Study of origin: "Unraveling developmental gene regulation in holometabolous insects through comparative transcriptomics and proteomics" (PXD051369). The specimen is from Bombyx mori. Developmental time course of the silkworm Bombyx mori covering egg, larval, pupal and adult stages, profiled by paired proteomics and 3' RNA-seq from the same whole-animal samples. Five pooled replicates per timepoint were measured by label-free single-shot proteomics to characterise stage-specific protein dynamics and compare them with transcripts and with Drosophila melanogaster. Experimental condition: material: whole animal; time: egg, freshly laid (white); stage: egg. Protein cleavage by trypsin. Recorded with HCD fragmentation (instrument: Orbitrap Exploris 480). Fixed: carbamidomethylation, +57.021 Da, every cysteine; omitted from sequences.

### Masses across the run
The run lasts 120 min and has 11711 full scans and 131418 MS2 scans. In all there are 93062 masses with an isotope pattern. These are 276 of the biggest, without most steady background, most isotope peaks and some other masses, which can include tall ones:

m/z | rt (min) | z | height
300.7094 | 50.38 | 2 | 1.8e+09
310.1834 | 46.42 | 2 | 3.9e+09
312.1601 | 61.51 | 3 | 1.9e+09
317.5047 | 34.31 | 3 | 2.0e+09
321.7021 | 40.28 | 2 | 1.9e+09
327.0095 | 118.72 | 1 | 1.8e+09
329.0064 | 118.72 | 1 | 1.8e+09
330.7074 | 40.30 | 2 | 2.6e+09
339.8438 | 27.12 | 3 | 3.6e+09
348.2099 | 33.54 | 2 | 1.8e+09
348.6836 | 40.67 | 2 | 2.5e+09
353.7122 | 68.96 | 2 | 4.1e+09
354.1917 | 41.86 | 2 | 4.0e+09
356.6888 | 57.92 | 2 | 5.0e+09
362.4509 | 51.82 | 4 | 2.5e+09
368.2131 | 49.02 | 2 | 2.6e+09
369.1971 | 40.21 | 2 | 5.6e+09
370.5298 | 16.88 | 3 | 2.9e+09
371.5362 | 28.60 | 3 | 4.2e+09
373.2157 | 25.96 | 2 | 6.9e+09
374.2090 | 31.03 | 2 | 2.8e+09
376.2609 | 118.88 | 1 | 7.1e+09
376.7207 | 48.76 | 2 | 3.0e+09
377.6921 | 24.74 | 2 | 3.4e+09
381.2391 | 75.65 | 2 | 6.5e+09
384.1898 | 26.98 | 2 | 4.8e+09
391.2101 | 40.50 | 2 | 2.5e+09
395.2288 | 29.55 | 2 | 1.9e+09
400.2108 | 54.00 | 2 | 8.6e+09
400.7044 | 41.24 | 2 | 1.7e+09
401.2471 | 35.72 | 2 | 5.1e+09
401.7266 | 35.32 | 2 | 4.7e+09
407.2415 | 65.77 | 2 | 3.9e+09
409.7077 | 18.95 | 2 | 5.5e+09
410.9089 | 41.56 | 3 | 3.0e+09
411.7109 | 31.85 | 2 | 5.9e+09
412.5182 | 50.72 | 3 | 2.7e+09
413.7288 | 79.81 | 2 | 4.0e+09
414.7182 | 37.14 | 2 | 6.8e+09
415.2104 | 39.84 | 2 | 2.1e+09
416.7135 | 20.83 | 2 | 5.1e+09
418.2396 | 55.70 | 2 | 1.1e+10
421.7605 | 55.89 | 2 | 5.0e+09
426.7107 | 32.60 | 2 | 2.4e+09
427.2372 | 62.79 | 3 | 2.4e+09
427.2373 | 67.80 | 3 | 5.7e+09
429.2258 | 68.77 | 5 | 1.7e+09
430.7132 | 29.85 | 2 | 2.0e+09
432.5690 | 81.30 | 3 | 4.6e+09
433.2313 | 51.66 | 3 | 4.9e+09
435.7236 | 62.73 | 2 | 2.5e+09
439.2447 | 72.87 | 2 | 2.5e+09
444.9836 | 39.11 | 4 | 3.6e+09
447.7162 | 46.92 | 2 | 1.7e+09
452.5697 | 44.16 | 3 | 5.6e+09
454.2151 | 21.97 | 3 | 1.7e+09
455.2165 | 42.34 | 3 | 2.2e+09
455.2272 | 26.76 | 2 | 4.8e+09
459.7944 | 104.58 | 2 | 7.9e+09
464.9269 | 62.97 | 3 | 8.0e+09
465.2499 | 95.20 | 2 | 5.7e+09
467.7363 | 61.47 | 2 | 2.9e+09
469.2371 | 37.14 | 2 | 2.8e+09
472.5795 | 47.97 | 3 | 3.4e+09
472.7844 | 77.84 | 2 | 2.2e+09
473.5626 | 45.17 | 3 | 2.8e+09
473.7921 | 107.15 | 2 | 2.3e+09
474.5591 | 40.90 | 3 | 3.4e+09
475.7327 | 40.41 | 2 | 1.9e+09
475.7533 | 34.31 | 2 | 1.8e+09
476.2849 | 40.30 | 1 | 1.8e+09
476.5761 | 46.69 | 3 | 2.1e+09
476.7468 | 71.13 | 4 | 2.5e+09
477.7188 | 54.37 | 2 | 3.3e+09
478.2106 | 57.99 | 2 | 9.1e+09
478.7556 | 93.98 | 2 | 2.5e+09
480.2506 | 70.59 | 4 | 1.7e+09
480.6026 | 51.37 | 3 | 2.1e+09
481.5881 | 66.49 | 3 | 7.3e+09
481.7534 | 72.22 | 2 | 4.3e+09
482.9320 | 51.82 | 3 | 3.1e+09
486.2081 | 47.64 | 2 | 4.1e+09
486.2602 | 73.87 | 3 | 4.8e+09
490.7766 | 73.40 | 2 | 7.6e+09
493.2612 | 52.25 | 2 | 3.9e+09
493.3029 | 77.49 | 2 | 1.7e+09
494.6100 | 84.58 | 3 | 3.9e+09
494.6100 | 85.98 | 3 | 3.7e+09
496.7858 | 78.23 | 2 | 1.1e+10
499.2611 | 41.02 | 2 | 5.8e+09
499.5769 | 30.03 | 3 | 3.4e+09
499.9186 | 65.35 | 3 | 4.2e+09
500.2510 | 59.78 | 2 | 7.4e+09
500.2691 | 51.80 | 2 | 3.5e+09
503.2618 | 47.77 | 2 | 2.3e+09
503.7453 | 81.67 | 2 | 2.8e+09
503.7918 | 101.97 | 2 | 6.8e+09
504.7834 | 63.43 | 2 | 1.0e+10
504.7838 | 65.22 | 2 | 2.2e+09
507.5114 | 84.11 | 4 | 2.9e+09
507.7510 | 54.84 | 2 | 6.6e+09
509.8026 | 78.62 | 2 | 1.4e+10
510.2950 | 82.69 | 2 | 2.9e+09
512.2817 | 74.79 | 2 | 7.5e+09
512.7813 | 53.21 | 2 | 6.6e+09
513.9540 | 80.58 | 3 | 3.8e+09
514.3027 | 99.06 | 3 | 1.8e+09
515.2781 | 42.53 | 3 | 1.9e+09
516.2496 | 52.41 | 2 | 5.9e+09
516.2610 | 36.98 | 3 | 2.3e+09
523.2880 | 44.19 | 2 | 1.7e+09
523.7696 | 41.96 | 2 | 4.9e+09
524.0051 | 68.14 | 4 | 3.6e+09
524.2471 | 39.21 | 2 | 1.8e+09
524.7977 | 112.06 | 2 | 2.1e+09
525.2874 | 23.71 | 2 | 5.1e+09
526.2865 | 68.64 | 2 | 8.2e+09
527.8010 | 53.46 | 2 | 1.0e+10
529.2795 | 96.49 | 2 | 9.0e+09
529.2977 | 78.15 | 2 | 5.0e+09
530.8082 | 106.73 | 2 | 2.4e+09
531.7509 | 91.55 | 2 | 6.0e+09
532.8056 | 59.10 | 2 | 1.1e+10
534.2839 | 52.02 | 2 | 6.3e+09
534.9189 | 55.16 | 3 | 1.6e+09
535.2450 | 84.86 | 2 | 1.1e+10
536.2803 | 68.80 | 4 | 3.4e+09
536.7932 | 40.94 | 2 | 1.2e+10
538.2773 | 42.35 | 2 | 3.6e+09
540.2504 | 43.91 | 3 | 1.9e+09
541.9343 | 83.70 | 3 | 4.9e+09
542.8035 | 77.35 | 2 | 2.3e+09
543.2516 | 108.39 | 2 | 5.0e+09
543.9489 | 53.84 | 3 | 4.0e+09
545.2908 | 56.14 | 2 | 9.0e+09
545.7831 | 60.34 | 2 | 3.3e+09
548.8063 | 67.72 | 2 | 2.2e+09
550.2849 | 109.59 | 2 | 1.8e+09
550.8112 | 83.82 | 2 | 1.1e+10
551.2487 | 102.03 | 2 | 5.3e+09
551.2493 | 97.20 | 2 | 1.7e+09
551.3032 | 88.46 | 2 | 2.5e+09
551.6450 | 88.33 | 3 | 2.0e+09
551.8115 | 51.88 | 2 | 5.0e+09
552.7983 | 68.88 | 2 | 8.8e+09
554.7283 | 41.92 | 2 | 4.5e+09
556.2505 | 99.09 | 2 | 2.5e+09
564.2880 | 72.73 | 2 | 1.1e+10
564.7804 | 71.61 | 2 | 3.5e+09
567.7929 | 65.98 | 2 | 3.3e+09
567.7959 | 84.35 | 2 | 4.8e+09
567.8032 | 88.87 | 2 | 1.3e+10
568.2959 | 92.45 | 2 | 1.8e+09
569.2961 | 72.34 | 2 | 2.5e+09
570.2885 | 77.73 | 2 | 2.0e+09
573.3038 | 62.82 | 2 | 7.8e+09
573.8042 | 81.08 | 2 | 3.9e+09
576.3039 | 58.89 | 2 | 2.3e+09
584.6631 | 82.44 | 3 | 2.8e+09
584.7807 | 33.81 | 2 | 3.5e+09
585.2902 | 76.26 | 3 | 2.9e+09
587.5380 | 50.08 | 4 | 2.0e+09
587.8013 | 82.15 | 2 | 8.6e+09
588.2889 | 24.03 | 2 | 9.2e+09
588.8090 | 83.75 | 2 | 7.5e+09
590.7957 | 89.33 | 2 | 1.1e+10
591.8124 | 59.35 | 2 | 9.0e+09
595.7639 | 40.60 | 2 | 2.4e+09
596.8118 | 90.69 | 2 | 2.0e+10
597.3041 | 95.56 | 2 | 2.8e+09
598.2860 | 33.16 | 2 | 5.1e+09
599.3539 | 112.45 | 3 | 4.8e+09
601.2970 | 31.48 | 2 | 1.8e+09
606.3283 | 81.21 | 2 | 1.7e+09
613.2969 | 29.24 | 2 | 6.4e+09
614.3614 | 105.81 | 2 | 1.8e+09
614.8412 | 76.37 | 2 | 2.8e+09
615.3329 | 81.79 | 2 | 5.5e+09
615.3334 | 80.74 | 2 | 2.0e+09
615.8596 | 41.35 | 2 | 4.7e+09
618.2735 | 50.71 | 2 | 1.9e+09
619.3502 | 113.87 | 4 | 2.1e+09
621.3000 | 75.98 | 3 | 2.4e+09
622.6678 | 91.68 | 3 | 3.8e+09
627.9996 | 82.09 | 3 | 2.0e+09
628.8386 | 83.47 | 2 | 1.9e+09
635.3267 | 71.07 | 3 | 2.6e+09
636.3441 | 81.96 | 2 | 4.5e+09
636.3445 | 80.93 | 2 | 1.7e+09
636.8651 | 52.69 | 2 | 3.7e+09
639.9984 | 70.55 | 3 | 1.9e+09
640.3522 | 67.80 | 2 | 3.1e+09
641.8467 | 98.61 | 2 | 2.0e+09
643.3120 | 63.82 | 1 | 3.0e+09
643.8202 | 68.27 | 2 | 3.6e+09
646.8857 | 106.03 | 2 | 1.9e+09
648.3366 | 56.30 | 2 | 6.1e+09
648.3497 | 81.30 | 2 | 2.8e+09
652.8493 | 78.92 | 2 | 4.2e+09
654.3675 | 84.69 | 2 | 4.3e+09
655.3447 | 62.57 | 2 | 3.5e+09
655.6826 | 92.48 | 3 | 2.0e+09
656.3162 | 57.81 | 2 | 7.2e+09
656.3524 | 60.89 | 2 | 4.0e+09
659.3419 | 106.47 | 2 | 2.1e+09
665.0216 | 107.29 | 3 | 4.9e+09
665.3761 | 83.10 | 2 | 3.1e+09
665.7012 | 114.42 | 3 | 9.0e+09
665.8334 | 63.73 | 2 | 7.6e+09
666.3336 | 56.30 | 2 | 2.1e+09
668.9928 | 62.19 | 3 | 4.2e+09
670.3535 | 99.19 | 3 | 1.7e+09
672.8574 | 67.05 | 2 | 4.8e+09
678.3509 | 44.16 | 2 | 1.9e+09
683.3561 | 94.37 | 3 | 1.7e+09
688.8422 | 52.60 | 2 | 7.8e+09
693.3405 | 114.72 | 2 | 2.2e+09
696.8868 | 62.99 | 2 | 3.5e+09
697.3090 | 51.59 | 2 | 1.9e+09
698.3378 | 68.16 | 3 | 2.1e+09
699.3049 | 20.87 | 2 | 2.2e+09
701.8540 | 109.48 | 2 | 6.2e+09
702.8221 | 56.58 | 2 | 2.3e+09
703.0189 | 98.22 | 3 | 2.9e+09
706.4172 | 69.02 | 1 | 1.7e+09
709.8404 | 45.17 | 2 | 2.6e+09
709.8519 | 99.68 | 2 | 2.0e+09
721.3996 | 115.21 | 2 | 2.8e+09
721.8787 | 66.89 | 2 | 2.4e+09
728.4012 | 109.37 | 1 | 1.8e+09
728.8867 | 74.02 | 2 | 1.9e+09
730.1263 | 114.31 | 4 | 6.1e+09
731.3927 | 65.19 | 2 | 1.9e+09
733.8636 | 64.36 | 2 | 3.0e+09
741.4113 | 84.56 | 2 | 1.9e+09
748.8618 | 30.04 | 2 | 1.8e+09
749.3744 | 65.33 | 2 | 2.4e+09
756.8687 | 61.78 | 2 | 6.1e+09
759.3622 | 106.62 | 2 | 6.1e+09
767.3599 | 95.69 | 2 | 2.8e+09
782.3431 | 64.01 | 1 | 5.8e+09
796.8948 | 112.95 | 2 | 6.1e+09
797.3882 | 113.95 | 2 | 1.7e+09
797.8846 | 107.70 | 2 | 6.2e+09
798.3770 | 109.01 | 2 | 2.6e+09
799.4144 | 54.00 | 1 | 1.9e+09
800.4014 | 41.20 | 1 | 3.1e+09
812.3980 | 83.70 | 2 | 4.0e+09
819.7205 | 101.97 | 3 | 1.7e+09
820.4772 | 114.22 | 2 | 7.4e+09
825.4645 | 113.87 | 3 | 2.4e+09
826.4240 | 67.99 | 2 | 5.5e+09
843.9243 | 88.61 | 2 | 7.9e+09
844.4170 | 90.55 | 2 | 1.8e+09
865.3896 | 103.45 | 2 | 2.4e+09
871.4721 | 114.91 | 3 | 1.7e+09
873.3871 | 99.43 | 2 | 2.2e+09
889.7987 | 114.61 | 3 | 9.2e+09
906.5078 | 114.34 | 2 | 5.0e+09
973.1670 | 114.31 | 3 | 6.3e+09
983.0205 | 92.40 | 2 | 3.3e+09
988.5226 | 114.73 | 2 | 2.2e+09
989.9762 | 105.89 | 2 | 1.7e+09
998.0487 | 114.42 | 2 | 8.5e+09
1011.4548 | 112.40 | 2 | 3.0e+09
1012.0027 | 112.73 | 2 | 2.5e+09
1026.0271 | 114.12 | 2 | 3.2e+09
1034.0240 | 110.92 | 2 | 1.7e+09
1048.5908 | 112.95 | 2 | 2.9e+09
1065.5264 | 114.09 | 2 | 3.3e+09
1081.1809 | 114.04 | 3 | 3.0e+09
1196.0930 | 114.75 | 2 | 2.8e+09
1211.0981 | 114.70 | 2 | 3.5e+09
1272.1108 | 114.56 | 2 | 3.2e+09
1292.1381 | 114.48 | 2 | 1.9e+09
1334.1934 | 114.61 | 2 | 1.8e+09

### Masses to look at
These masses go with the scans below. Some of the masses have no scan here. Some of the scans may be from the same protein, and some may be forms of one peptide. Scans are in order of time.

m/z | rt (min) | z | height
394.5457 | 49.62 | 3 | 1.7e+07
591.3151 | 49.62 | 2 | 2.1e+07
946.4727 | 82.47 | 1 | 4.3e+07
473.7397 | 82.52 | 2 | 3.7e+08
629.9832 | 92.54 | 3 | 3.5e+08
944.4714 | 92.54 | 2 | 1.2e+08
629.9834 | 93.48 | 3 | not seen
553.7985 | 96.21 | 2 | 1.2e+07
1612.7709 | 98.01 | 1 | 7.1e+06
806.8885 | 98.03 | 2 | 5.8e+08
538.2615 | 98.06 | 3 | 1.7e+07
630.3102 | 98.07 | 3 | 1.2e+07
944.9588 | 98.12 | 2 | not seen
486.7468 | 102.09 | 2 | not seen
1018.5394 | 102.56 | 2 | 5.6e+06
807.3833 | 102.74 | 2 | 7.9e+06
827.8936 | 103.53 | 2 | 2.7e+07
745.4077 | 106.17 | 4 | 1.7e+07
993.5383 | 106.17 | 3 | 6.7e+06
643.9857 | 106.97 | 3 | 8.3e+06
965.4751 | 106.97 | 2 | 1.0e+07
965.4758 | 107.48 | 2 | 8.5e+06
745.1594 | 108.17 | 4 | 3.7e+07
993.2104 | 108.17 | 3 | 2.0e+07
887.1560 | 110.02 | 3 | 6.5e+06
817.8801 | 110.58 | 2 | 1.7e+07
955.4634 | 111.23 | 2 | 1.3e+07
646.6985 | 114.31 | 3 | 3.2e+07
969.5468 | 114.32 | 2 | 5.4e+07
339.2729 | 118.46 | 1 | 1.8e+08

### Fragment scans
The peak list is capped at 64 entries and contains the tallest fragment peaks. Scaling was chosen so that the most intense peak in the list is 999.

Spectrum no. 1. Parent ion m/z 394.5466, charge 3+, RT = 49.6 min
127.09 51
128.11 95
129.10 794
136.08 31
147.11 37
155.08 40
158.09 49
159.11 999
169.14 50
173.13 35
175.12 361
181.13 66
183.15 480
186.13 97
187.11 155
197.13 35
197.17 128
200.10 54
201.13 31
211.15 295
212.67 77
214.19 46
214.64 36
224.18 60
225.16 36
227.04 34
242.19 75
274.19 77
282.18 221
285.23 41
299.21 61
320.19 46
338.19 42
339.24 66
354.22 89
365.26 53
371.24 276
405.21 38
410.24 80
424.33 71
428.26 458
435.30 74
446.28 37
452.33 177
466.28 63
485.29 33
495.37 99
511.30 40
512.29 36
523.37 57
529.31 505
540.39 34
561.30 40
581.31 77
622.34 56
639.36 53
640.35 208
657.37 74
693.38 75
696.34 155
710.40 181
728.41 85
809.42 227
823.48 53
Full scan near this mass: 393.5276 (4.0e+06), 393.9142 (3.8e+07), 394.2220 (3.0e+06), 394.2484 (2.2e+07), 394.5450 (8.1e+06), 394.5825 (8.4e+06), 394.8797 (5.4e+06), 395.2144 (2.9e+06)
Sequence: SVSVLDDKYR
Reliability: 99%
Lower-ranked matches: none found
Interpreted peaks: Y immonium at 136.08, y1-NH3 at 158.09, a2 at 159.11, y1 at 175.12, b2 at 187.11, y2 at 338.19, y6^2 at 405.21, y3 at 466.28, y4 at 581.31, y5 at 696.34, y6 at 809.42

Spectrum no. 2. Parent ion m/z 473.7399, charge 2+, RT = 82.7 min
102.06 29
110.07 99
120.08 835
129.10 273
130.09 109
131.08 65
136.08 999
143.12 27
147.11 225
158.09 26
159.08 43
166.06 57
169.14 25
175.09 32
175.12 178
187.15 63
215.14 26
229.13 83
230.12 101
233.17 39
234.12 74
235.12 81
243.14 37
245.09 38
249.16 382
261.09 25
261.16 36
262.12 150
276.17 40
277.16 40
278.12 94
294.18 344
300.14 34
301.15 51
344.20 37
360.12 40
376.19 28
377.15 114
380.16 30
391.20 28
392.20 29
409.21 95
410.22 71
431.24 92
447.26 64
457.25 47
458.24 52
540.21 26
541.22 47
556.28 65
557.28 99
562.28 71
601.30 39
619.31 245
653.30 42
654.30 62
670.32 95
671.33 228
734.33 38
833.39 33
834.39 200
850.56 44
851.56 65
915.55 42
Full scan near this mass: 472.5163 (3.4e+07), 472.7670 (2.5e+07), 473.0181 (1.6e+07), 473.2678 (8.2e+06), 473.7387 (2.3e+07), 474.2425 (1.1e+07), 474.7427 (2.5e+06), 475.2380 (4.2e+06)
Sequence: LYNFDFK
Reliability: 99%
Lower-ranked matches: none found
Interpreted peaks: F immonium at 120.08, y1-H2O at 129.10, y1-NH3 at 130.09, Y immonium at 136.08, y1 at 147.11, internal-NF-CO at 234.12, a2 at 249.16, internal-NF at 262.12, y2-H2O at 276.17, b2 at 277.16, internal-YN at 278.12, y2 at 294.18, internal-NFD at 377.15, b3 at 391.20, y3 at 409.21, internal-YNFD at 540.21, y4 at 556.28, b5 at 653.30, y5 at 670.32, y6 at 833.39

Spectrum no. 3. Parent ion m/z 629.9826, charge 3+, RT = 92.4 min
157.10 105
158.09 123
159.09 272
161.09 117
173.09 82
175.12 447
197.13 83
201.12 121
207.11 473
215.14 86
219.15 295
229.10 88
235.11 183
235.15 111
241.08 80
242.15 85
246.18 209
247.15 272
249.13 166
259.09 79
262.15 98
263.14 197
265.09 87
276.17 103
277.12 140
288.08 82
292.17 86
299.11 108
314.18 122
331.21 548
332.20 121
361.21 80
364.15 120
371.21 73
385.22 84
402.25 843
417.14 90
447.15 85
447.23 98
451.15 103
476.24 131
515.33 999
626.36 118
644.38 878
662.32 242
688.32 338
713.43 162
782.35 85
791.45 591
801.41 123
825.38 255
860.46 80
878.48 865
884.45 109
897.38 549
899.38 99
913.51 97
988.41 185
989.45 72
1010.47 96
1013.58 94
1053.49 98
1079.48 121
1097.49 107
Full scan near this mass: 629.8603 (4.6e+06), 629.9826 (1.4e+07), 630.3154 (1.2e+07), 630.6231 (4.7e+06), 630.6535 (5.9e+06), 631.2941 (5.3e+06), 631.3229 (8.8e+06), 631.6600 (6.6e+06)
Sequence: FKGNYGDDISFELAGVR
Reliability: 99%
Lower-ranked matches: none found
Interpreted peaks: internal-GV at 157.10, y1-NH3 at 158.09, y1 at 175.12, internal-IS at 201.12, internal-SF-CO at 207.11, internal-SF at 235.11, internal-LAG at 242.15, internal-FE-CO at 249.13, b2 at 276.17, internal-FE at 277.12, internal-GDD at 288.08, y3-NH3 at 314.18, y3 at 331.21, internal-SFE at 364.15, y4-NH3 at 385.22, y4 at 402.25, b4 at 447.23, internal-YGDD at 451.15, y5 at 515.33, y6-H2O at 626.36, y6 at 644.38, b7 at 782.35, y7 at 791.45, y8-H2O at 860.46, y8 at 878.48, b8 at 897.38, b9 at 1010.47, b10-H2O at 1079.48, b10 at 1097.49

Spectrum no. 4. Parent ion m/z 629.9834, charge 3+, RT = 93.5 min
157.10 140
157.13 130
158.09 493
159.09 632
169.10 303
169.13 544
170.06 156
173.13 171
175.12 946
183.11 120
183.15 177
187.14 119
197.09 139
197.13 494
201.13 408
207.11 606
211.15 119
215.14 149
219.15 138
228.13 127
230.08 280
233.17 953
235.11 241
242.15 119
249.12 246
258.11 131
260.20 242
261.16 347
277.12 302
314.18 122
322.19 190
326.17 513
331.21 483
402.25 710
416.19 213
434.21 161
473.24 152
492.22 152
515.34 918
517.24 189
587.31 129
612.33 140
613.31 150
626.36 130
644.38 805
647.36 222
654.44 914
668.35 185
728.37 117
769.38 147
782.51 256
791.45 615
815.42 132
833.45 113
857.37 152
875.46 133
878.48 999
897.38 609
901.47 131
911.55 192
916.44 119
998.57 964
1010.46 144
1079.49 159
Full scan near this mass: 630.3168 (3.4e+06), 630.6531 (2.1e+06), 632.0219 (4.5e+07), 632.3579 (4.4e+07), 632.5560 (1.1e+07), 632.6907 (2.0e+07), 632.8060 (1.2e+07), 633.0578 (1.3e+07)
Same precursor as scan 3. Shared peaks include scan 3's b8, y1, y3, y4, y5, y6, y7 and y8.
Sequence: FKGNYGDDISFELAGVR
Reliability: 99%
Lower-ranked matches: none found
Interpreted peaks: y1-NH3 at 158.09, y1 at 175.12, internal-AGV at 228.13, internal-LAG at 242.15, y3-NH3 at 314.18, y3 at 331.21, y4 at 402.25, y5 at 515.34, y6-H2O at 626.36, y6 at 644.38, y14-H2O^2 at 769.38, y7 at 791.45, y8 at 878.48, b8 at 897.38, b10-H2O at 1079.49

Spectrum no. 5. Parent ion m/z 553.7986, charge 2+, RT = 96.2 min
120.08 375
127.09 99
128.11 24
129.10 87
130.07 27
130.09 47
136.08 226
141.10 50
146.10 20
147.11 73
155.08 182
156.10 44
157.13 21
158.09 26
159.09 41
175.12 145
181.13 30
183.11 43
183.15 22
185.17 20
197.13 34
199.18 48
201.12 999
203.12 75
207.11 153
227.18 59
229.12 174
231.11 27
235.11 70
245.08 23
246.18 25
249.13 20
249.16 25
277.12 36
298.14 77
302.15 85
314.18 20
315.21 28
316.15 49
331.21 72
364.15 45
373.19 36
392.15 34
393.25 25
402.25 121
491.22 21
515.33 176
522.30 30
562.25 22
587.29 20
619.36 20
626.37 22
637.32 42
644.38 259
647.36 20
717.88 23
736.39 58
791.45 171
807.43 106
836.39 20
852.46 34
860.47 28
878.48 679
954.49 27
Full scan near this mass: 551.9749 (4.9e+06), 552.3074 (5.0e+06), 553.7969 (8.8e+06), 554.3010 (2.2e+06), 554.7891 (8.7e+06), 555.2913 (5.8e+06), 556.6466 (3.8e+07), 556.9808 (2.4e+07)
Against scan 3, the neutral mass is about 781.34 Da lighter. Recurring here: that scan's y1, y3, y4, y5, y6, y7 and y8. Shifted by that mass: that scan's b9 to 229.12 (b2 here), b10 to 316.15 (b3 here).
Sequence: DISFELAGVR
Reliability: 99%
Lower-ranked matches: none found
Interpreted peaks: F immonium at 120.08, y1-NH3 at 158.09, y1 at 175.12, a2 at 201.12, internal-SF-CO at 207.11, b2 at 229.12, internal-SF at 235.11, internal-FE-CO at 249.13, internal-FE at 277.12, b3-H2O at 298.14, y3-NH3 at 314.18, b3 at 316.15, y3 at 331.21, internal-SFE at 364.15, y4 at 402.25, y5 at 515.33, y6-H2O at 626.37, y6 at 644.38, y7 at 791.45, y8-H2O at 860.47, y8 at 878.48

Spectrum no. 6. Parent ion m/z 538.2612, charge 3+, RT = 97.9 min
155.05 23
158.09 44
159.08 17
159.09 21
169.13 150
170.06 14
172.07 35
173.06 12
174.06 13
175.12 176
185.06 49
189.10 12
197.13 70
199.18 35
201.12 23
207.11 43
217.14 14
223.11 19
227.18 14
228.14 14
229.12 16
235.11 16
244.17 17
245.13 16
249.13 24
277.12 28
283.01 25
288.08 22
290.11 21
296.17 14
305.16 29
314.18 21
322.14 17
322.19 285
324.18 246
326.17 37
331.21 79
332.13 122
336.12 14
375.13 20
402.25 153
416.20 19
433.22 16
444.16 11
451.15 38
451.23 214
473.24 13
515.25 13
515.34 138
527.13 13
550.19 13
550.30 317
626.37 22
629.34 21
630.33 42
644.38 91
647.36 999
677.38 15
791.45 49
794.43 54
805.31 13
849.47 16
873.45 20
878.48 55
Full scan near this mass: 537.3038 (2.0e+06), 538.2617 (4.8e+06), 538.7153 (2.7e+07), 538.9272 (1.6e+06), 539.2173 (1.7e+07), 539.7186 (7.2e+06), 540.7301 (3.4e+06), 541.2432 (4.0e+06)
Compared with scan 3, this peptide measures about 275.16 Da lighter. Shared peaks include that scan's y1, y3, y4, y5, y6, y7 and y8. Shifted by that mass: that scan's b4 to 172.07 (b2 here).
Sequence: GNYGDDISFELAGVR
Reliability: 99%
Lower-ranked matches: none found
Interpreted peaks: b2-NH3 at 155.05, y1-NH3 at 158.09, b2 at 172.07, y1 at 175.12, internal-AGV at 228.14, internal-GDD at 288.08, y3-NH3 at 314.18, y3 at 331.21, b4-NH3 at 375.13, y4 at 402.25, internal-YGDD at 451.15, y5 at 515.34, y6-H2O at 626.37, y6 at 644.38, y7 at 791.45, b8-NH3 at 805.31, y8 at 878.48

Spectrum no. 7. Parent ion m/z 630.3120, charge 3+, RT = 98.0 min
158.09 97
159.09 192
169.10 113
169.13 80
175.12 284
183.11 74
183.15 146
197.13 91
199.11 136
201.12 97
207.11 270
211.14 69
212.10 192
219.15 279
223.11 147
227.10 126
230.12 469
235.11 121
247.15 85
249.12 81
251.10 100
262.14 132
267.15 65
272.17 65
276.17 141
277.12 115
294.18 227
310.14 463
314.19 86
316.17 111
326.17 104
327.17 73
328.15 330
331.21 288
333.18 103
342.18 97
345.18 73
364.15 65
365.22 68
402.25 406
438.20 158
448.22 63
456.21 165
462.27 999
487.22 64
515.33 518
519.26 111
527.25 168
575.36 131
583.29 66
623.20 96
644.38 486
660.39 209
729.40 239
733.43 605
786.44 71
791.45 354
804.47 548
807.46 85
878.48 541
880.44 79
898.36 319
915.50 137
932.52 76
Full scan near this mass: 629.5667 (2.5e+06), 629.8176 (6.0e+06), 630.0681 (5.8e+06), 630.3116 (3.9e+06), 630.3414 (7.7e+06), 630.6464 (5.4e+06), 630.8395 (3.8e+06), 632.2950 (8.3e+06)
Relative to scan 4, the neutral mass is about 0.99 Da heavier. The peaks in common include scan 4's y1, y3, y4, y5, y6, y7 and y8. Moved by the same mass: that scan's b8 to 898.36.
Sequence: FKGN(deam)YGDDISFELAGVR
Reliability: 95%
Lower-ranked matches: none found
Interpreted peaks: y1-NH3 at 158.09, y1 at 175.12, b2 at 276.17, y3-NH3 at 314.19, b3-NH3 at 316.17, y3 at 331.21, internal-SFE at 364.15, y4 at 402.25, b4 at 448.22, y5 at 515.33, y6 at 644.38, y7 at 791.45, y8 at 878.48, b8 at 898.36

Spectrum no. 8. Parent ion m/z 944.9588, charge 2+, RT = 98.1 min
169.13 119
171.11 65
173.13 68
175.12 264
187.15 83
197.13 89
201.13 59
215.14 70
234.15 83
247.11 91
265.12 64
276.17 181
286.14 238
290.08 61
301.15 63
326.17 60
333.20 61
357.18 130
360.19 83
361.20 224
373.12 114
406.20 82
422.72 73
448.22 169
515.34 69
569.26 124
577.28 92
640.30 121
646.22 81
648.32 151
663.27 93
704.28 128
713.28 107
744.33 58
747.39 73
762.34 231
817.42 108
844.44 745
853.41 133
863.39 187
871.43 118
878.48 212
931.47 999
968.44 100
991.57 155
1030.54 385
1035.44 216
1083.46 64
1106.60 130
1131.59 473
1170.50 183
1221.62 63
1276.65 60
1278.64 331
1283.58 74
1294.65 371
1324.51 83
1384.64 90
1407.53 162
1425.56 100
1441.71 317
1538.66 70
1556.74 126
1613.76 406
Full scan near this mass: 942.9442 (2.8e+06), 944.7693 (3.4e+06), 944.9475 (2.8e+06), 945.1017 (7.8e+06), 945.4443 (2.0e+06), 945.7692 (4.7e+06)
The same neutral mass as scan 7, at another charge and at about the same time. The peaks in common include that scan's b2, b4, y1, y5 and y8.
Sequence: FKGN(deam)YGDDISFELAGVR
Reliability: 99%
Lower-ranked matches: none found
Interpreted peaks: y1 at 175.12, b2 at 276.17, internal-KGN(deam) at 301.15, b3 at 333.20, b4 at 448.22, y5 at 515.34, y16^2 at 871.43, y8 at 878.48, y9 at 991.57, y10 at 1106.60, y11 at 1221.62, y12 at 1278.64, y13 at 1441.71, y14 at 1556.74, y15 at 1613.76

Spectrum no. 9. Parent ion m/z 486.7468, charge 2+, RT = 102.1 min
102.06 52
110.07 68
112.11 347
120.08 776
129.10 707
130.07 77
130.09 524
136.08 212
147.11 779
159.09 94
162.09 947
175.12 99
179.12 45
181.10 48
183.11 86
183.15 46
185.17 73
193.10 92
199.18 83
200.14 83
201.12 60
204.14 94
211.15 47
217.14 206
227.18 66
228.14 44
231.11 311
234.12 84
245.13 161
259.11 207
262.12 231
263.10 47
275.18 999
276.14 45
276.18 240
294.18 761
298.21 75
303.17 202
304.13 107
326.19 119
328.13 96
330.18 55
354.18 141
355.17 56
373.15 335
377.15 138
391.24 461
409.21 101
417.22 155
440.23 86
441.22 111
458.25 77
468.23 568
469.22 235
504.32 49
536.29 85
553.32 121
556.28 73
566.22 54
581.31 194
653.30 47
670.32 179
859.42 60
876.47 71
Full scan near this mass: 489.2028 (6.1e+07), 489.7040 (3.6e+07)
Relative to scan 2, the neutral mass is about 26.01 Da heavier. Recurring here: that scan's y1, y2, y3, y4 and y5. Shifted by that mass: that scan's b2 to 303.17, b3 to 417.22.
Sequence: (+26)-LYNFDFK
Reliability: 90%
Lower-ranked matches: none found
Interpreted peaks: a1 at 112.11, F immonium at 120.08, y1-H2O at 129.10, y1-NH3 at 130.09, Y immonium at 136.08, y1 at 147.11, a2 at 275.18, y2 at 294.18, b2 at 303.17, internal-NFD at 377.15, y3 at 409.21, b3 at 417.22, y4 at 556.28, y5-NH3 at 653.30, y5 at 670.32

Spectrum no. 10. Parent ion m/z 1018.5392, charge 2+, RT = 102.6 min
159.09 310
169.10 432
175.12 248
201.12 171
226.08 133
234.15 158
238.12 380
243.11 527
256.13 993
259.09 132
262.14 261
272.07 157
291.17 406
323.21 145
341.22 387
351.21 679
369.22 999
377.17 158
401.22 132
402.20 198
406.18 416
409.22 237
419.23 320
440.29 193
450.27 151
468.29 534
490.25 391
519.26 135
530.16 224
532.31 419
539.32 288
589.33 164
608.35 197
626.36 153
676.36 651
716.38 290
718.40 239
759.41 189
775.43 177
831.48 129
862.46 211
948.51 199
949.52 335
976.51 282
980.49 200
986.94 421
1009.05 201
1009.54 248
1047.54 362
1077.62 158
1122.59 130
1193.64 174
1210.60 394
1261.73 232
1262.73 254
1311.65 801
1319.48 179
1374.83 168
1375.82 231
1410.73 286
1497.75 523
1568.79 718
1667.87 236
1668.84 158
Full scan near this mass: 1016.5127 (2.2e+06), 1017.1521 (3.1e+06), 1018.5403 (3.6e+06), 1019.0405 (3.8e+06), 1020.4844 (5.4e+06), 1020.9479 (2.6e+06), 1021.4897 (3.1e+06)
Sequence: PASLVASVTYANSVSVLDDK
Reliability: 98%
Lower-ranked matches: none found
Interpreted peaks: b2 at 169.10, internal-SL at 201.12, b3-H2O at 238.12, b3 at 256.13, y2 at 262.14, a4 at 341.22, b4-H2O at 351.21, b4 at 369.22, y3 at 377.17, a5 at 440.29, b5-H2O at 450.27, b5 at 468.29, y4 at 490.25, b6 at 539.32, y5 at 589.33, b7-H2O at 608.35, b7 at 626.36, y6 at 676.36, y7 at 775.43, y8 at 862.46, y9 at 976.51, precursor-H2O^2 at 1009.54, y10 at 1047.54, y11 at 1210.60, y12 at 1311.65, y13 at 1410.73, y14 at 1497.75, y15 at 1568.79, y16 at 1667.87

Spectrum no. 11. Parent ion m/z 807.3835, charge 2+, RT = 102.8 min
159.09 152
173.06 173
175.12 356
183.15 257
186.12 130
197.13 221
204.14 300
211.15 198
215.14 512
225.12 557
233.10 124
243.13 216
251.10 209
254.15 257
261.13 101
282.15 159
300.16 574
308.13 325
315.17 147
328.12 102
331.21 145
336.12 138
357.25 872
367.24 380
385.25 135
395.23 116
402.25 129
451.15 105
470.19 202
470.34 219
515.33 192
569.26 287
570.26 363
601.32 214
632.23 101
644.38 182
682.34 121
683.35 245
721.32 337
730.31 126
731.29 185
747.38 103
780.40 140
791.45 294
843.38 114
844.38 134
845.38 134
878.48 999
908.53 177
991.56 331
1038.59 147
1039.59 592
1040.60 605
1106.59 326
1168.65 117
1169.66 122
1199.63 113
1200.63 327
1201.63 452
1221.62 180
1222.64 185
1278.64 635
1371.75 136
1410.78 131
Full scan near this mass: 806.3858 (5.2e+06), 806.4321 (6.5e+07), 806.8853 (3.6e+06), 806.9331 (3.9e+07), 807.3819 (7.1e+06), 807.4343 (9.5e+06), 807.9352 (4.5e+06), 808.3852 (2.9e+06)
Compared with scan 6, this peptide measures about 0.99 Da heavier. The peaks in common include that scan's y1, y3, y4, y5, y6, y7 and y8.
Sequence: GN(deam)YGDDISFELAGVR
Reliability: 98%
Lower-ranked matches: none found
Interpreted peaks: b2 at 173.06, y1 at 175.12, a3 at 308.13, y3 at 331.21, b3 at 336.12, y4 at 402.25, internal-N(deam)YGD at 451.15, y5 at 515.33, y6 at 644.38, y7 at 791.45, y8 at 878.48, y9 at 991.56, y10 at 1106.59, y11 at 1221.62, y12 at 1278.64

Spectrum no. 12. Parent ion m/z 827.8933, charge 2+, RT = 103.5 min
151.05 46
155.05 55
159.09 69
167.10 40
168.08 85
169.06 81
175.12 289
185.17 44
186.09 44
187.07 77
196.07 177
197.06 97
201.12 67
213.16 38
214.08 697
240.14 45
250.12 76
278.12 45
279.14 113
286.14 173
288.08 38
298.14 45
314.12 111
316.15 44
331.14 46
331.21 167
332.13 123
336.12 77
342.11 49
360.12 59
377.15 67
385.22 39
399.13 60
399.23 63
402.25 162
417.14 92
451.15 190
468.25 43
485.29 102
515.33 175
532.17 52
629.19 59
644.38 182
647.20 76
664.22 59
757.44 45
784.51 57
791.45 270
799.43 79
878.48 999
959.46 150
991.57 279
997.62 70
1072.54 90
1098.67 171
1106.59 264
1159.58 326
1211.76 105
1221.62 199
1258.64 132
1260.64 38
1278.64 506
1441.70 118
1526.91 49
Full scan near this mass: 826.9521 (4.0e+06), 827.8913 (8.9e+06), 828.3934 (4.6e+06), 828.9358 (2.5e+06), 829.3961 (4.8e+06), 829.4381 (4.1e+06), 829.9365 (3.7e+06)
Sequence: (ac)-GNYGDDISFELAGVR
Reliability: 45%
Lower-ranked matches: none found
Interpreted peaks: y1 at 175.12, a2 at 186.09, b2-H2O at 196.07, b2-NH3 at 197.06, internal-IS at 201.12, b2 at 214.08, internal-NY-CO at 250.12, internal-NY at 278.12, internal-GDD at 288.08, internal-DIS-H2O at 298.14, internal-DIS at 316.15, y3 at 331.21, internal-YGD at 336.12, b3-NH3 at 360.12, b3 at 377.15, y4-NH3 at 385.22, y4 at 402.25, b4-NH3 at 417.14, internal-YGDD at 451.15, y5 at 515.33, b5-NH3 at 532.17, y6 at 644.38, b6-NH3 at 647.20, b6 at 664.22, y7 at 791.45, y8 at 878.48, y9 at 991.57, y10 at 1106.59, y11 at 1221.62, y12-H2O at 1260.64, y12 at 1278.64, y13 at 1441.70

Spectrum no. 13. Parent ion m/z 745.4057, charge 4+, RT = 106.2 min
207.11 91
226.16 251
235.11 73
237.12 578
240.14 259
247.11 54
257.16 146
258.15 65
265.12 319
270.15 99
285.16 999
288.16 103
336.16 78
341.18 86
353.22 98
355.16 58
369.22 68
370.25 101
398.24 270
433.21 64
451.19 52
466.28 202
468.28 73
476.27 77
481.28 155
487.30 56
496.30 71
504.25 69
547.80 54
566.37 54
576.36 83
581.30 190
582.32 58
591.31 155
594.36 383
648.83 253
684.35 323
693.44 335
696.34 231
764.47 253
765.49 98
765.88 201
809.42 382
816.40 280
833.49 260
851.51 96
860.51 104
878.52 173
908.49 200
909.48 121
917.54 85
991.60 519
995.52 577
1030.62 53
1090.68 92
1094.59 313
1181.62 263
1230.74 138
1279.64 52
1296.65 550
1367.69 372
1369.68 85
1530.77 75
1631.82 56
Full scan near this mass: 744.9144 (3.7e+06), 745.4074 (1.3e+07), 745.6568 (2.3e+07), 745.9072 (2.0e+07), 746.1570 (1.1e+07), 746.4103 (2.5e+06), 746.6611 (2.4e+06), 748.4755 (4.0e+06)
Compared with scan 1, the neutral mass is about 1796.98 Da heavier. Recurring here: scan 1's y3, y4, y5 and y6.
Sequence: GNLIPKPASLVASVTYAN(deam)SVSVLDDKYR
Reliability: 99%
Lower-ranked matches: none found
Interpreted peaks: internal-YA-CO at 207.11, internal-PK at 226.16, internal-YA at 235.11, internal-TY-CO at 237.12, internal-VAS-H2O at 240.14, internal-TY-H2O at 247.11, a3 at 257.16, internal-VAS at 258.15, internal-TY at 265.12, internal-SVT-H2O at 270.15, b3 at 285.16, internal-SVT at 288.16, internal-TYA at 336.16, internal-PASL at 369.22, a4 at 370.25, b4 at 398.24, internal-TYAN(deam) at 451.19, y3 at 466.28, internal-PASLV at 468.28, internal-PKPAS at 481.28, b10-H2O^2 at 487.30, b10^2 at 496.30, y9^2 at 547.80, y4 at 581.30, y10-H2O^2 at 582.32, y10^2 at 591.31, internal-PKPASL at 594.36, y11^2 at 648.83, y12^2 at 684.35, y5 at 696.34, y13^2 at 765.88, y6 at 809.42, y14^2 at 816.40, b9-H2O at 860.51, b9 at 878.52, y7 at 908.49, b10 at 991.60, y8 at 995.52, b11 at 1090.68, y9 at 1094.59, y10 at 1181.62, b13-H2O at 1230.74, y11-NH3 at 1279.64, y11 at 1296.65, y12 at 1367.69, y13 at 1530.77

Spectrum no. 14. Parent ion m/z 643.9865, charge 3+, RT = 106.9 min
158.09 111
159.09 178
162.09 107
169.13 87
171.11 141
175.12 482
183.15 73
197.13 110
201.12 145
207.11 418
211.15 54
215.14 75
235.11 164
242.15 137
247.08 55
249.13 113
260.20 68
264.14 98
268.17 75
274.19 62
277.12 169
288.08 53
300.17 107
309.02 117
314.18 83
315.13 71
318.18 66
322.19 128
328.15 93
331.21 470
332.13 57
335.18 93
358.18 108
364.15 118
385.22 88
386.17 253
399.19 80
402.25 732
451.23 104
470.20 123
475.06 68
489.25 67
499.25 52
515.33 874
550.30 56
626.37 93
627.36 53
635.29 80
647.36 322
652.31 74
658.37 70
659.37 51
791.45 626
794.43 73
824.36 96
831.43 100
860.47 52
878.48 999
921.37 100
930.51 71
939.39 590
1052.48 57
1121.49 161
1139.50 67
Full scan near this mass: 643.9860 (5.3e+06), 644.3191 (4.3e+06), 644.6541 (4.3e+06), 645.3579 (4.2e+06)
Against scan 4, this peptide measures about 42.01 Da heavier. Recurring here: that scan's y1, y3, y4, y5, y7 and y8. Shifted by that mass: that scan's b8 to 939.39.
Sequence: (ac)-FKGNYGDDISFELAGVR
Reliability: 80%
Lower-ranked matches: none found
Interpreted peaks: y1-NH3 at 158.09, a1 at 162.09, y1 at 175.12, internal-IS at 201.12, internal-SF-CO at 207.11, internal-SF at 235.11, internal-LAG at 242.15, internal-FE-CO at 249.13, y2 at 274.19, internal-FE at 277.12, internal-GDD at 288.08, b2-H2O at 300.17, y3-NH3 at 314.18, b2 at 318.18, y3 at 331.21, b3-NH3 at 358.18, internal-SFE at 364.15, y4-NH3 at 385.22, y4 at 402.25, b8^2 at 470.20, b4 at 489.25, y5 at 515.33, y6-H2O at 626.37, b5-NH3 at 635.29, b5 at 652.31, y7 at 791.45, b7 at 824.36, y8-H2O at 860.47, y8 at 878.48, b8-H2O at 921.37, b8 at 939.39, b9 at 1052.48, b10-H2O at 1121.49, b10 at 1139.50

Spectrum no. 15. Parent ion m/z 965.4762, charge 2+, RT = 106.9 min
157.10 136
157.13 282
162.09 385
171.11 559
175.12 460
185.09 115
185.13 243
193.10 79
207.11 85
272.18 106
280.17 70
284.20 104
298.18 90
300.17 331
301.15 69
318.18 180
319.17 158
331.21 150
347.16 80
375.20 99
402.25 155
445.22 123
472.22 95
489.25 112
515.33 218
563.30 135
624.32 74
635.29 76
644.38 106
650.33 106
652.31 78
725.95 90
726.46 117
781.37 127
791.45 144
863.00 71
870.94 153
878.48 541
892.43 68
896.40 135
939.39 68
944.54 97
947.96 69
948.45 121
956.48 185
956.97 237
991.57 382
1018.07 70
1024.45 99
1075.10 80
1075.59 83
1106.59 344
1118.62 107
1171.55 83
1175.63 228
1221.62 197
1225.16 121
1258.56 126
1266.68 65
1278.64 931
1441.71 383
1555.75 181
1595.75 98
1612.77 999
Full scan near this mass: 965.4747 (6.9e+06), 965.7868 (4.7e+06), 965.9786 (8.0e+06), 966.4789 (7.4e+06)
Against scan 4, the neutral mass is about 42.01 Da heavier. The peaks in common include that scan's y1, y3, y4, y5, y6, y7 and y8. Shifted by that mass: scan 4's b8 to 939.39.
Sequence: (ac)-FKGNYGDDISFELAGVR
Reliability: 85%
Lower-ranked matches: none found
Interpreted peaks: internal-GV at 157.10, internal-LA-CO at 157.13, a1 at 162.09, y1 at 175.12, internal-LA at 185.13, b2-H2O at 300.17, b2 at 318.18, y3 at 331.21, b3 at 375.20, y4 at 402.25, b4-NH3 at 472.22, b4 at 489.25, y5 at 515.33, a5 at 624.32, b5-NH3 at 635.29, y6 at 644.38, b5 at 652.31, y7 at 791.45, y16^2 at 870.94, y8 at 878.48, b8 at 939.39, precursor-H2O^2 at 956.48, precursor-NH3^2 at 956.97, y9 at 991.57, y10 at 1106.59, y11 at 1221.62, y12 at 1278.64, y13 at 1441.71, y14 at 1555.75, y15-NH3 at 1595.75, y15 at 1612.77

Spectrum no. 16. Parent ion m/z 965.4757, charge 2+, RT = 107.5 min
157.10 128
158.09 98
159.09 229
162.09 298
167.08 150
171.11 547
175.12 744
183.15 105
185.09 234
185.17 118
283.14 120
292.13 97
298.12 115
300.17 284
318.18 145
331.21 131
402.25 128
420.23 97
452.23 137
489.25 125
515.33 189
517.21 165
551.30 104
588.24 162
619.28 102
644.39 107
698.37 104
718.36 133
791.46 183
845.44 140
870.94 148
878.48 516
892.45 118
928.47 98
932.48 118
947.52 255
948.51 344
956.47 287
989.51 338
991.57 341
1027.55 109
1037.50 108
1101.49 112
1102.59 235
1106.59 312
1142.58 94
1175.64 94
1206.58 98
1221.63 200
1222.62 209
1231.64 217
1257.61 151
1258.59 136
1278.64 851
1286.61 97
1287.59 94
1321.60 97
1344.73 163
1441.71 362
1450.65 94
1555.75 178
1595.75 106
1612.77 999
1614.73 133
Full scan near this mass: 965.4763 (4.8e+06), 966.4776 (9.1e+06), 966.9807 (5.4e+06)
Same precursor as scan 15. Shared peaks include scan 15's y9, y10, y11, y12, y13, y14, y15 and y16^2.
Sequence: (ac)-FKGNYGDDISFELAGVR
Reliability: 80%
Lower-ranked matches: FK(ac)GNYGDDISFELAGVR (10%)
Interpreted peaks for the leading candidate: internal-GV at 157.10, y1-NH3 at 158.09, a1 at 162.09, y1 at 175.12, b2-H2O at 300.17, b2 at 318.18, y3 at 331.21, y4 at 402.25, b4 at 489.25, y5 at 515.33, y16^2 at 870.94, y8 at 878.48, precursor-H2O^2 at 956.47, y9 at 991.57, y10 at 1106.59, y11 at 1221.63, y11+i at 1222.62, y12 at 1278.64, y13 at 1441.71, y14 at 1555.75, y15-NH3 at 1595.75, y15 at 1612.77

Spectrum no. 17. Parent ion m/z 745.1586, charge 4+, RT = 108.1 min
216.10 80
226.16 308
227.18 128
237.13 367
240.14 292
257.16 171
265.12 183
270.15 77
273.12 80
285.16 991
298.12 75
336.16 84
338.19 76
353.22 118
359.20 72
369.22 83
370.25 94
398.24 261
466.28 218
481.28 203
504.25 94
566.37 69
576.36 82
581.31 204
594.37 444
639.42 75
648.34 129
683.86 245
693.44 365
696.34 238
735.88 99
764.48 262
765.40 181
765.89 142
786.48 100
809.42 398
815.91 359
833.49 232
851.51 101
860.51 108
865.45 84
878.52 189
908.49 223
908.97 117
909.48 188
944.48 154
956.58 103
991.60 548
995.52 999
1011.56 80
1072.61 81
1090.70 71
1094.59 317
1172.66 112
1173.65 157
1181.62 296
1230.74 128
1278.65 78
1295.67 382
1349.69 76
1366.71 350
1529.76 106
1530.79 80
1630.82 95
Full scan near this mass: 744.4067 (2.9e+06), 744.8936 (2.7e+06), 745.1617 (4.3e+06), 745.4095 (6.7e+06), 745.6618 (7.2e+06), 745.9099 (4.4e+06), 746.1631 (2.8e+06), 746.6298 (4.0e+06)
Compared with scan 13, the neutral mass is about 0.99 Da lighter. Recurring here: scan 13's y3, y4, y5, y6, y7, y8, y9 and y10. Moved by the same mass, divided by the ion's charge: that scan's y11 to 1295.67, y11^2 to 648.34, y12 to 1366.71, y12^2 to 683.86, y13 to 1529.76.
Sequence: GNLIPKPASLVASVTYANSVSVLDDKYR
Reliability: 99%
Lower-ranked matches: none found
Interpreted peaks: internal-PK at 226.16, internal-LI at 227.18, internal-TY-CO at 237.13, a3 at 257.16, internal-TY at 265.12, internal-ANS at 273.12, b3 at 285.16, internal-TYA at 336.16, y2 at 338.19, internal-ASVT at 359.20, internal-PASL at 369.22, b4 at 398.24, y3 at 466.28, internal-PKPAS at 481.28, y4 at 581.31, internal-PKPASL at 594.37, y11^2 at 648.34, y12^2 at 683.86, y5 at 696.34, y6 at 809.42, y14^2 at 815.91, b9-H2O at 860.51, y15^2 at 865.45, b9 at 878.52, y7 at 908.49, y16^2 at 908.97, y16^2+i at 909.48, y17^2 at 944.48, b10 at 991.60, y8 at 995.52, y9 at 1094.59, y10 at 1181.62, b13-H2O at 1230.74, y11-NH3 at 1278.65, y11 at 1295.67, y12-NH3 at 1349.69, y12 at 1366.71, y13 at 1529.76, y14 at 1630.82

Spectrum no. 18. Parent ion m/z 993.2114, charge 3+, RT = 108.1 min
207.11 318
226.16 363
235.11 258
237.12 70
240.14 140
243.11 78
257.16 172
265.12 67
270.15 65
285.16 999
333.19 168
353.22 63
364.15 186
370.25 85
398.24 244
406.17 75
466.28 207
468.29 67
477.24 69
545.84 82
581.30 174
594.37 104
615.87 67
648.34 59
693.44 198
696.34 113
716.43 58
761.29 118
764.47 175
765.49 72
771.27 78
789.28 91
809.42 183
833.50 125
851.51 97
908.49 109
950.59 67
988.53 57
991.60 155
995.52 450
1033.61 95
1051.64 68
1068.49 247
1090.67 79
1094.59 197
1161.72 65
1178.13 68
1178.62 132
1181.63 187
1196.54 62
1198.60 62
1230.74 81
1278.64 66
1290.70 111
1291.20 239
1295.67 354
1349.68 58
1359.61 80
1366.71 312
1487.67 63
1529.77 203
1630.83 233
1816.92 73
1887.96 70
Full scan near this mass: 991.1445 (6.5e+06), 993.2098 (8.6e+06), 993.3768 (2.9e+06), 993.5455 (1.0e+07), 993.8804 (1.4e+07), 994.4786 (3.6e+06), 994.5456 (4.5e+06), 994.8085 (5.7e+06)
Same neutral mass as scan 17, at another charge and at about the same time. The peaks in common include scan 17's y8, y9, y10, y11, y11^2, y12, y13 and y14.
Sequence: GNLIPKPASLVASVTYANSVSVLDDKYR
Reliability: 99%
Lower-ranked matches: none found
Interpreted peaks: internal-YA-CO at 207.11, internal-PK at 226.16, internal-YA at 235.11, internal-TY-CO at 237.12, a3 at 257.16, internal-TY at 265.12, b3 at 285.16, a4 at 370.25, b4 at 398.24, y3 at 466.28, internal-PASLV at 468.29, b11^2 at 545.84, y4 at 581.30, internal-PKPASL at 594.37, b13-H2O^2 at 615.87, y11^2 at 648.34, y5 at 696.34, y6 at 809.42, y7 at 908.49, b10 at 991.60, y8 at 995.52, b11 at 1090.67, y9 at 1094.59, b12 at 1161.72, y22^2 at 1178.13, y22^2+i at 1178.62, y10 at 1181.63, b13-H2O at 1230.74, y11-NH3 at 1278.64, y24^2 at 1290.70, y24^2+i at 1291.20, y11 at 1295.67, y12-NH3 at 1349.68, y12 at 1366.71, y13 at 1529.77, y14 at 1630.83, y16 at 1816.92, y17 at 1887.96

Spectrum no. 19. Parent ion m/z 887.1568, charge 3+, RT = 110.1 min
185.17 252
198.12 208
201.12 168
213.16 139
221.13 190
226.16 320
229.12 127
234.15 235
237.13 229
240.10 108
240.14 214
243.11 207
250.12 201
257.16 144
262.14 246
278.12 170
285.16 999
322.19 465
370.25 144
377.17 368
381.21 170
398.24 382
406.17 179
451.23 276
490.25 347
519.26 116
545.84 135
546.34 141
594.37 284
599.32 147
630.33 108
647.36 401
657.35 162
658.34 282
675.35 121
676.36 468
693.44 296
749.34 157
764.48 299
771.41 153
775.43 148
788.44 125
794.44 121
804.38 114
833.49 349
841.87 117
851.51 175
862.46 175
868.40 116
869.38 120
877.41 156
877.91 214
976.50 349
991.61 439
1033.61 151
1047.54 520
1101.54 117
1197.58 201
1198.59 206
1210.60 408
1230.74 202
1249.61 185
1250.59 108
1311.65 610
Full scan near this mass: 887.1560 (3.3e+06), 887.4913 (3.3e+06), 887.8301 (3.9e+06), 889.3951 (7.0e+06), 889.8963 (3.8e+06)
Sequence: GNLIPKPASLVASVTYANSVSVLDDK selected as M+1
Reliability: 99%
Lower-ranked matches: none found
Interpreted peaks: internal-LV-CO at 185.17, internal-SL at 201.12, internal-LV at 213.16, internal-PK at 226.16, internal-LD at 229.12, a3 at 257.16, y2 at 262.14, b3 at 285.16, a4 at 370.25, y3 at 377.17, b4-NH3 at 381.21, b4 at 398.24, y4 at 490.25, b11^2 at 545.84, b11^2+i at 546.34, internal-PKPASL at 594.37, y6-H2O at 658.34, y6 at 676.36, y7 at 775.43, y8 at 862.46, y9 at 976.50, b10 at 991.61, y10 at 1047.54, y11 at 1210.60, b13-H2O at 1230.74, y12 at 1311.65

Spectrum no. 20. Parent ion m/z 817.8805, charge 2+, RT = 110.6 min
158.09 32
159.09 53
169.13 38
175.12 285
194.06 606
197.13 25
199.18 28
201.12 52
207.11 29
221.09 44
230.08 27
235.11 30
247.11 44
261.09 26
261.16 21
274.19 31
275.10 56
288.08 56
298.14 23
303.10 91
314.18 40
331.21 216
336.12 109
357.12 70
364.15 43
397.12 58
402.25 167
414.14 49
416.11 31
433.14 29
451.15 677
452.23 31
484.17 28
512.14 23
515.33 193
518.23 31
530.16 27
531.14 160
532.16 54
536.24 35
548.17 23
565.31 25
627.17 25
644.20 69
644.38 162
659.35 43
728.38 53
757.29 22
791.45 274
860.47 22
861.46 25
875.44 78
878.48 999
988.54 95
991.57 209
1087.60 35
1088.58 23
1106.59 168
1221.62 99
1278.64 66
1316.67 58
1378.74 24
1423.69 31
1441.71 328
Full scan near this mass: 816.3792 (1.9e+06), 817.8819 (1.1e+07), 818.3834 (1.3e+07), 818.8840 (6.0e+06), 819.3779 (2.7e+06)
Sequence: no peptide assigned

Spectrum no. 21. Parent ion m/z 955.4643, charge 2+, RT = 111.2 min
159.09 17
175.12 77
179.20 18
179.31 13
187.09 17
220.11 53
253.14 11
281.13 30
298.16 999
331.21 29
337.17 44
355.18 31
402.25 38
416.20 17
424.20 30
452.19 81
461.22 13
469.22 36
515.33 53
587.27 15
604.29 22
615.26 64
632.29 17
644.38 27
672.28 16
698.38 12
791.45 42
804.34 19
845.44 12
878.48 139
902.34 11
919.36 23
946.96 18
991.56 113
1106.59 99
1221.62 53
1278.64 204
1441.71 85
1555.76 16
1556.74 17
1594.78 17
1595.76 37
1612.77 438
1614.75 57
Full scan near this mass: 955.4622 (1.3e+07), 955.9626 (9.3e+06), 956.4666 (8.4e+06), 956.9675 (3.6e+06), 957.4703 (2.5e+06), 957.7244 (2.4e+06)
Sequence: unassigned

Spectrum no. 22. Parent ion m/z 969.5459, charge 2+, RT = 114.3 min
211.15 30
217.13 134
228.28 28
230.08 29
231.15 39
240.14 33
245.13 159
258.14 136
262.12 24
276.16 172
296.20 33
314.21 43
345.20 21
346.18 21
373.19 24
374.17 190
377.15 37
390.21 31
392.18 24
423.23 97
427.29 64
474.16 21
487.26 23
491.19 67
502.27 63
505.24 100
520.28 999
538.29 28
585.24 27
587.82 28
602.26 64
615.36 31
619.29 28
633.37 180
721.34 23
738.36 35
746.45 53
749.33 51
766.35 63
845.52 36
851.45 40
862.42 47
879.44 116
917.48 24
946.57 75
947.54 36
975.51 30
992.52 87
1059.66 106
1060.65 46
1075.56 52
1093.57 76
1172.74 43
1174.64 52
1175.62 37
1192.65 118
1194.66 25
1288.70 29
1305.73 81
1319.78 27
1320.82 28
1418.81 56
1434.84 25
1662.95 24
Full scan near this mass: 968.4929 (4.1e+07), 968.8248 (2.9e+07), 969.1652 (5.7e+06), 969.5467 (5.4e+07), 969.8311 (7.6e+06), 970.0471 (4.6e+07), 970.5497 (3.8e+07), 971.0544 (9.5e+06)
Sequence: KFNDNFILTVILPFEK
Reliability: 99%
Lower-ranked matches: none found
Interpreted peaks: internal-LP at 211.15, internal-PF-CO at 217.13, internal-ND at 230.08, internal-PF at 245.13, y2-H2O at 258.14, internal-FN at 262.12, y2 at 276.16, internal-LTV-H2O at 296.20, internal-LTV at 314.21, b3-NH3 at 373.19, internal-PFE at 374.17, internal-FND at 377.15, b3 at 390.21, y3 at 423.23, internal-ILTV at 427.29, internal-LPFE at 487.26, internal-FNDN at 491.19, y4-H2O at 502.27, b4 at 505.24, y4 at 520.28, b9-H2O^2 at 538.29, b10-H2O^2 at 587.82, b5-NH3 at 602.26, y5-H2O at 615.36, b5 at 619.29, y5 at 633.37, a6 at 738.36, y6 at 746.45, b6-NH3 at 749.33, b6 at 766.35, y7 at 845.52, a7 at 851.45, b7-NH3 at 862.42, b7 at 879.44, y8 at 946.57, b8-NH3 at 975.51, b8 at 992.52, y9 at 1059.66, b9-H2O at 1075.56, b9 at 1093.57, y10 at 1172.74, b10-H2O at 1174.64, b10-NH3 at 1175.62, b10 at 1192.65, b11-NH3 at 1288.70, b11 at 1305.73, y11 at 1319.78, b12 at 1418.81, b14 at 1662.95

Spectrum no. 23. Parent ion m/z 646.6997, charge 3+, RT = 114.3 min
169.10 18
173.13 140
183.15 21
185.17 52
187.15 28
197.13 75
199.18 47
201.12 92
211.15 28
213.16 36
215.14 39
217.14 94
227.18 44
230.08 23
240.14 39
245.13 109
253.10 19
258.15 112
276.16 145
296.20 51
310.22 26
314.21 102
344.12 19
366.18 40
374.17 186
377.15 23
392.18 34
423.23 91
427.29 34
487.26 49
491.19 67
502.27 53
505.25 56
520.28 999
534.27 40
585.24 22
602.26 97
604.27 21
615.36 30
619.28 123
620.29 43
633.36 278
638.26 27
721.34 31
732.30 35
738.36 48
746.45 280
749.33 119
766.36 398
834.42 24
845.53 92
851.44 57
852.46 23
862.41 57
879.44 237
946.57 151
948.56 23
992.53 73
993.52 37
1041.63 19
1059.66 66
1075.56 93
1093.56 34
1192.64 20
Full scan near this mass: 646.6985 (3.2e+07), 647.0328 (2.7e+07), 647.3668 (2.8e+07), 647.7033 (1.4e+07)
The same neutral mass as scan 22, in a different charge state and at about the same time. Shared peaks include that scan's y2, y3, y4, y5, y6, y7, y8 and y9.
Sequence: KFNDNFILTVILPFEK
Reliability: 99%
Lower-ranked matches: none found
Interpreted peaks: internal-TV-CO at 173.13, internal-LP-CO at 183.15, internal-VI-CO at 185.17, internal-LT-CO at 187.15, internal-LT-H2O at 197.13, internal-IL-CO at 199.18, internal-TV at 201.12, internal-LP at 211.15, internal-VI at 213.16, internal-LT at 215.14, internal-PF-CO at 217.14, internal-IL at 227.18, internal-ND at 230.08, internal-PF at 245.13, y2-H2O at 258.15, y2 at 276.16, internal-LTV-H2O at 296.20, internal-LTV at 314.21, internal-NDN at 344.12, internal-PFE at 374.17, internal-FND at 377.15, y3 at 423.23, internal-ILTV at 427.29, internal-LPFE at 487.26, internal-FNDN at 491.19, y4-H2O at 502.27, b4 at 505.25, y4 at 520.28, b5-NH3 at 602.26, y5-H2O at 615.36, y5 at 633.36, a6 at 738.36, y6 at 746.45, b6-NH3 at 749.33, b6 at 766.36, y7 at 845.53, a7 at 851.44, b7-NH3 at 862.41, b7 at 879.44, y8 at 946.57, b8 at 992.53, y9-H2O at 1041.63, y9 at 1059.66, b9-H2O at 1075.56, b9 at 1093.56, b10 at 1192.64

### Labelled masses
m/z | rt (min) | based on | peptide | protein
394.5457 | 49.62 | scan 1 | SVSVLDDKYR | Apolipophorins (A0A8R2AKU9)
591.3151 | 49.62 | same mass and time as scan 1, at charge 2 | SVSVLDDKYR | Apolipophorins (A0A8R2AKU9)
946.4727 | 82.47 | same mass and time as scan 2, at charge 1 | LYNFDFK | Apolipophorins (A0A8R2AKU9)
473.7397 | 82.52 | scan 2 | LYNFDFK | Apolipophorins (A0A8R2AKU9)
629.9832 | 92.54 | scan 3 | FKGNYGDDISFELAGVR | Apolipophorins (A0A8R2AKU9)
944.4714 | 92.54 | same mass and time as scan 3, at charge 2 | FKGNYGDDISFELAGVR | Apolipophorins (A0A8R2AKU9)
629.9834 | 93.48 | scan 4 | FKGNYGDDISFELAGVR | Apolipophorins (A0A8R2AKU9)
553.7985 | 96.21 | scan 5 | DISFELAGVR | Apolipophorins (A0A8R2AKU9)
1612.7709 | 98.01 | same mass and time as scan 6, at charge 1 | GNYGDDISFELAGVR | Apolipophorins (A0A8R2AKU9)
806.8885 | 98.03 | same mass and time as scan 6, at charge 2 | GNYGDDISFELAGVR | Apolipophorins (A0A8R2AKU9)
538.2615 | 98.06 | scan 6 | GNYGDDISFELAGVR | Apolipophorins (A0A8R2AKU9)
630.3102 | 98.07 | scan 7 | FKGN(deam)YGDDISFELAGVR | Apolipophorins (A0A8R2AKU9)
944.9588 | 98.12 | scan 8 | FKGN(deam)YGDDISFELAGVR | Apolipophorins (A0A8R2AKU9)
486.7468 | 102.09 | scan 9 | (+26)-LYNFDFK | Apolipophorins (A0A8R2AKU9)
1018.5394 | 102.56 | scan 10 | PASLVASVTYANSVSVLDDK | Apolipophorins (A0A8R2AKU9)
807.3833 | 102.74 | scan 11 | GN(deam)YGDDISFELAGVR | Apolipophorins (A0A8R2AKU9)
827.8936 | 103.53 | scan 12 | (ac)-GNYGDDISFELAGVR (only a guess) | Apolipophorins (A0A8R2AKU9), if the peptide is right
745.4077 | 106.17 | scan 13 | GNLIPKPASLVASVTYAN(deam)SVSVLDDKYR | Apolipophorins (A0A8R2AKU9)
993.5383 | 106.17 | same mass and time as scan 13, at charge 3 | GNLIPKPASLVASVTYAN(deam)SVSVLDDKYR | Apolipophorins (A0A8R2AKU9)
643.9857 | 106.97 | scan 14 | (ac)-FKGNYGDDISFELAGVR (uncertain) | Apolipophorins (A0A8R2AKU9), if the peptide is right
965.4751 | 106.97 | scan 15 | (ac)-FKGNYGDDISFELAGVR | Apolipophorins (A0A8R2AKU9)
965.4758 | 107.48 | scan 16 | (ac)-FKGNYGDDISFELAGVR (site uncertain) | Apolipophorins (A0A8R2AKU9)
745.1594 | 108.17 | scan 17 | GNLIPKPASLVASVTYANSVSVLDDKYR | Apolipophorins (A0A8R2AKU9)
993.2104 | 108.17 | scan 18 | GNLIPKPASLVASVTYANSVSVLDDKYR | Apolipophorins (A0A8R2AKU9)
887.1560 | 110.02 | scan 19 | GNLIPKPASLVASVTYANSVSVLDDK selected as M+1 | Apolipophorins (A0A8R2AKU9)
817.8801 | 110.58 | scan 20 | unknown | -
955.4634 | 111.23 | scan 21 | unknown | -
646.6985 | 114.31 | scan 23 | KFNDNFILTVILPFEK | Apolipophorins (A0A8R2AKU9)
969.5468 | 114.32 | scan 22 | KFNDNFILTVILPFEK | Apolipophorins (A0A8R2AKU9)
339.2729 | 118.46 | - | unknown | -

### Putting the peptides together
- Scans 1, 2, 3, 4, 5, 6, 7, 8, 9, 10, 11, 13, 15, 16, 17, 18, 19, 22 and 23: 9 peptides of Apolipophorins (A0A8R2AKU9). These scans cover residues 1634-1640, 1645-1689 and 1700-1715 of its 3314 residues. Scans 12 and 14 may belong here too.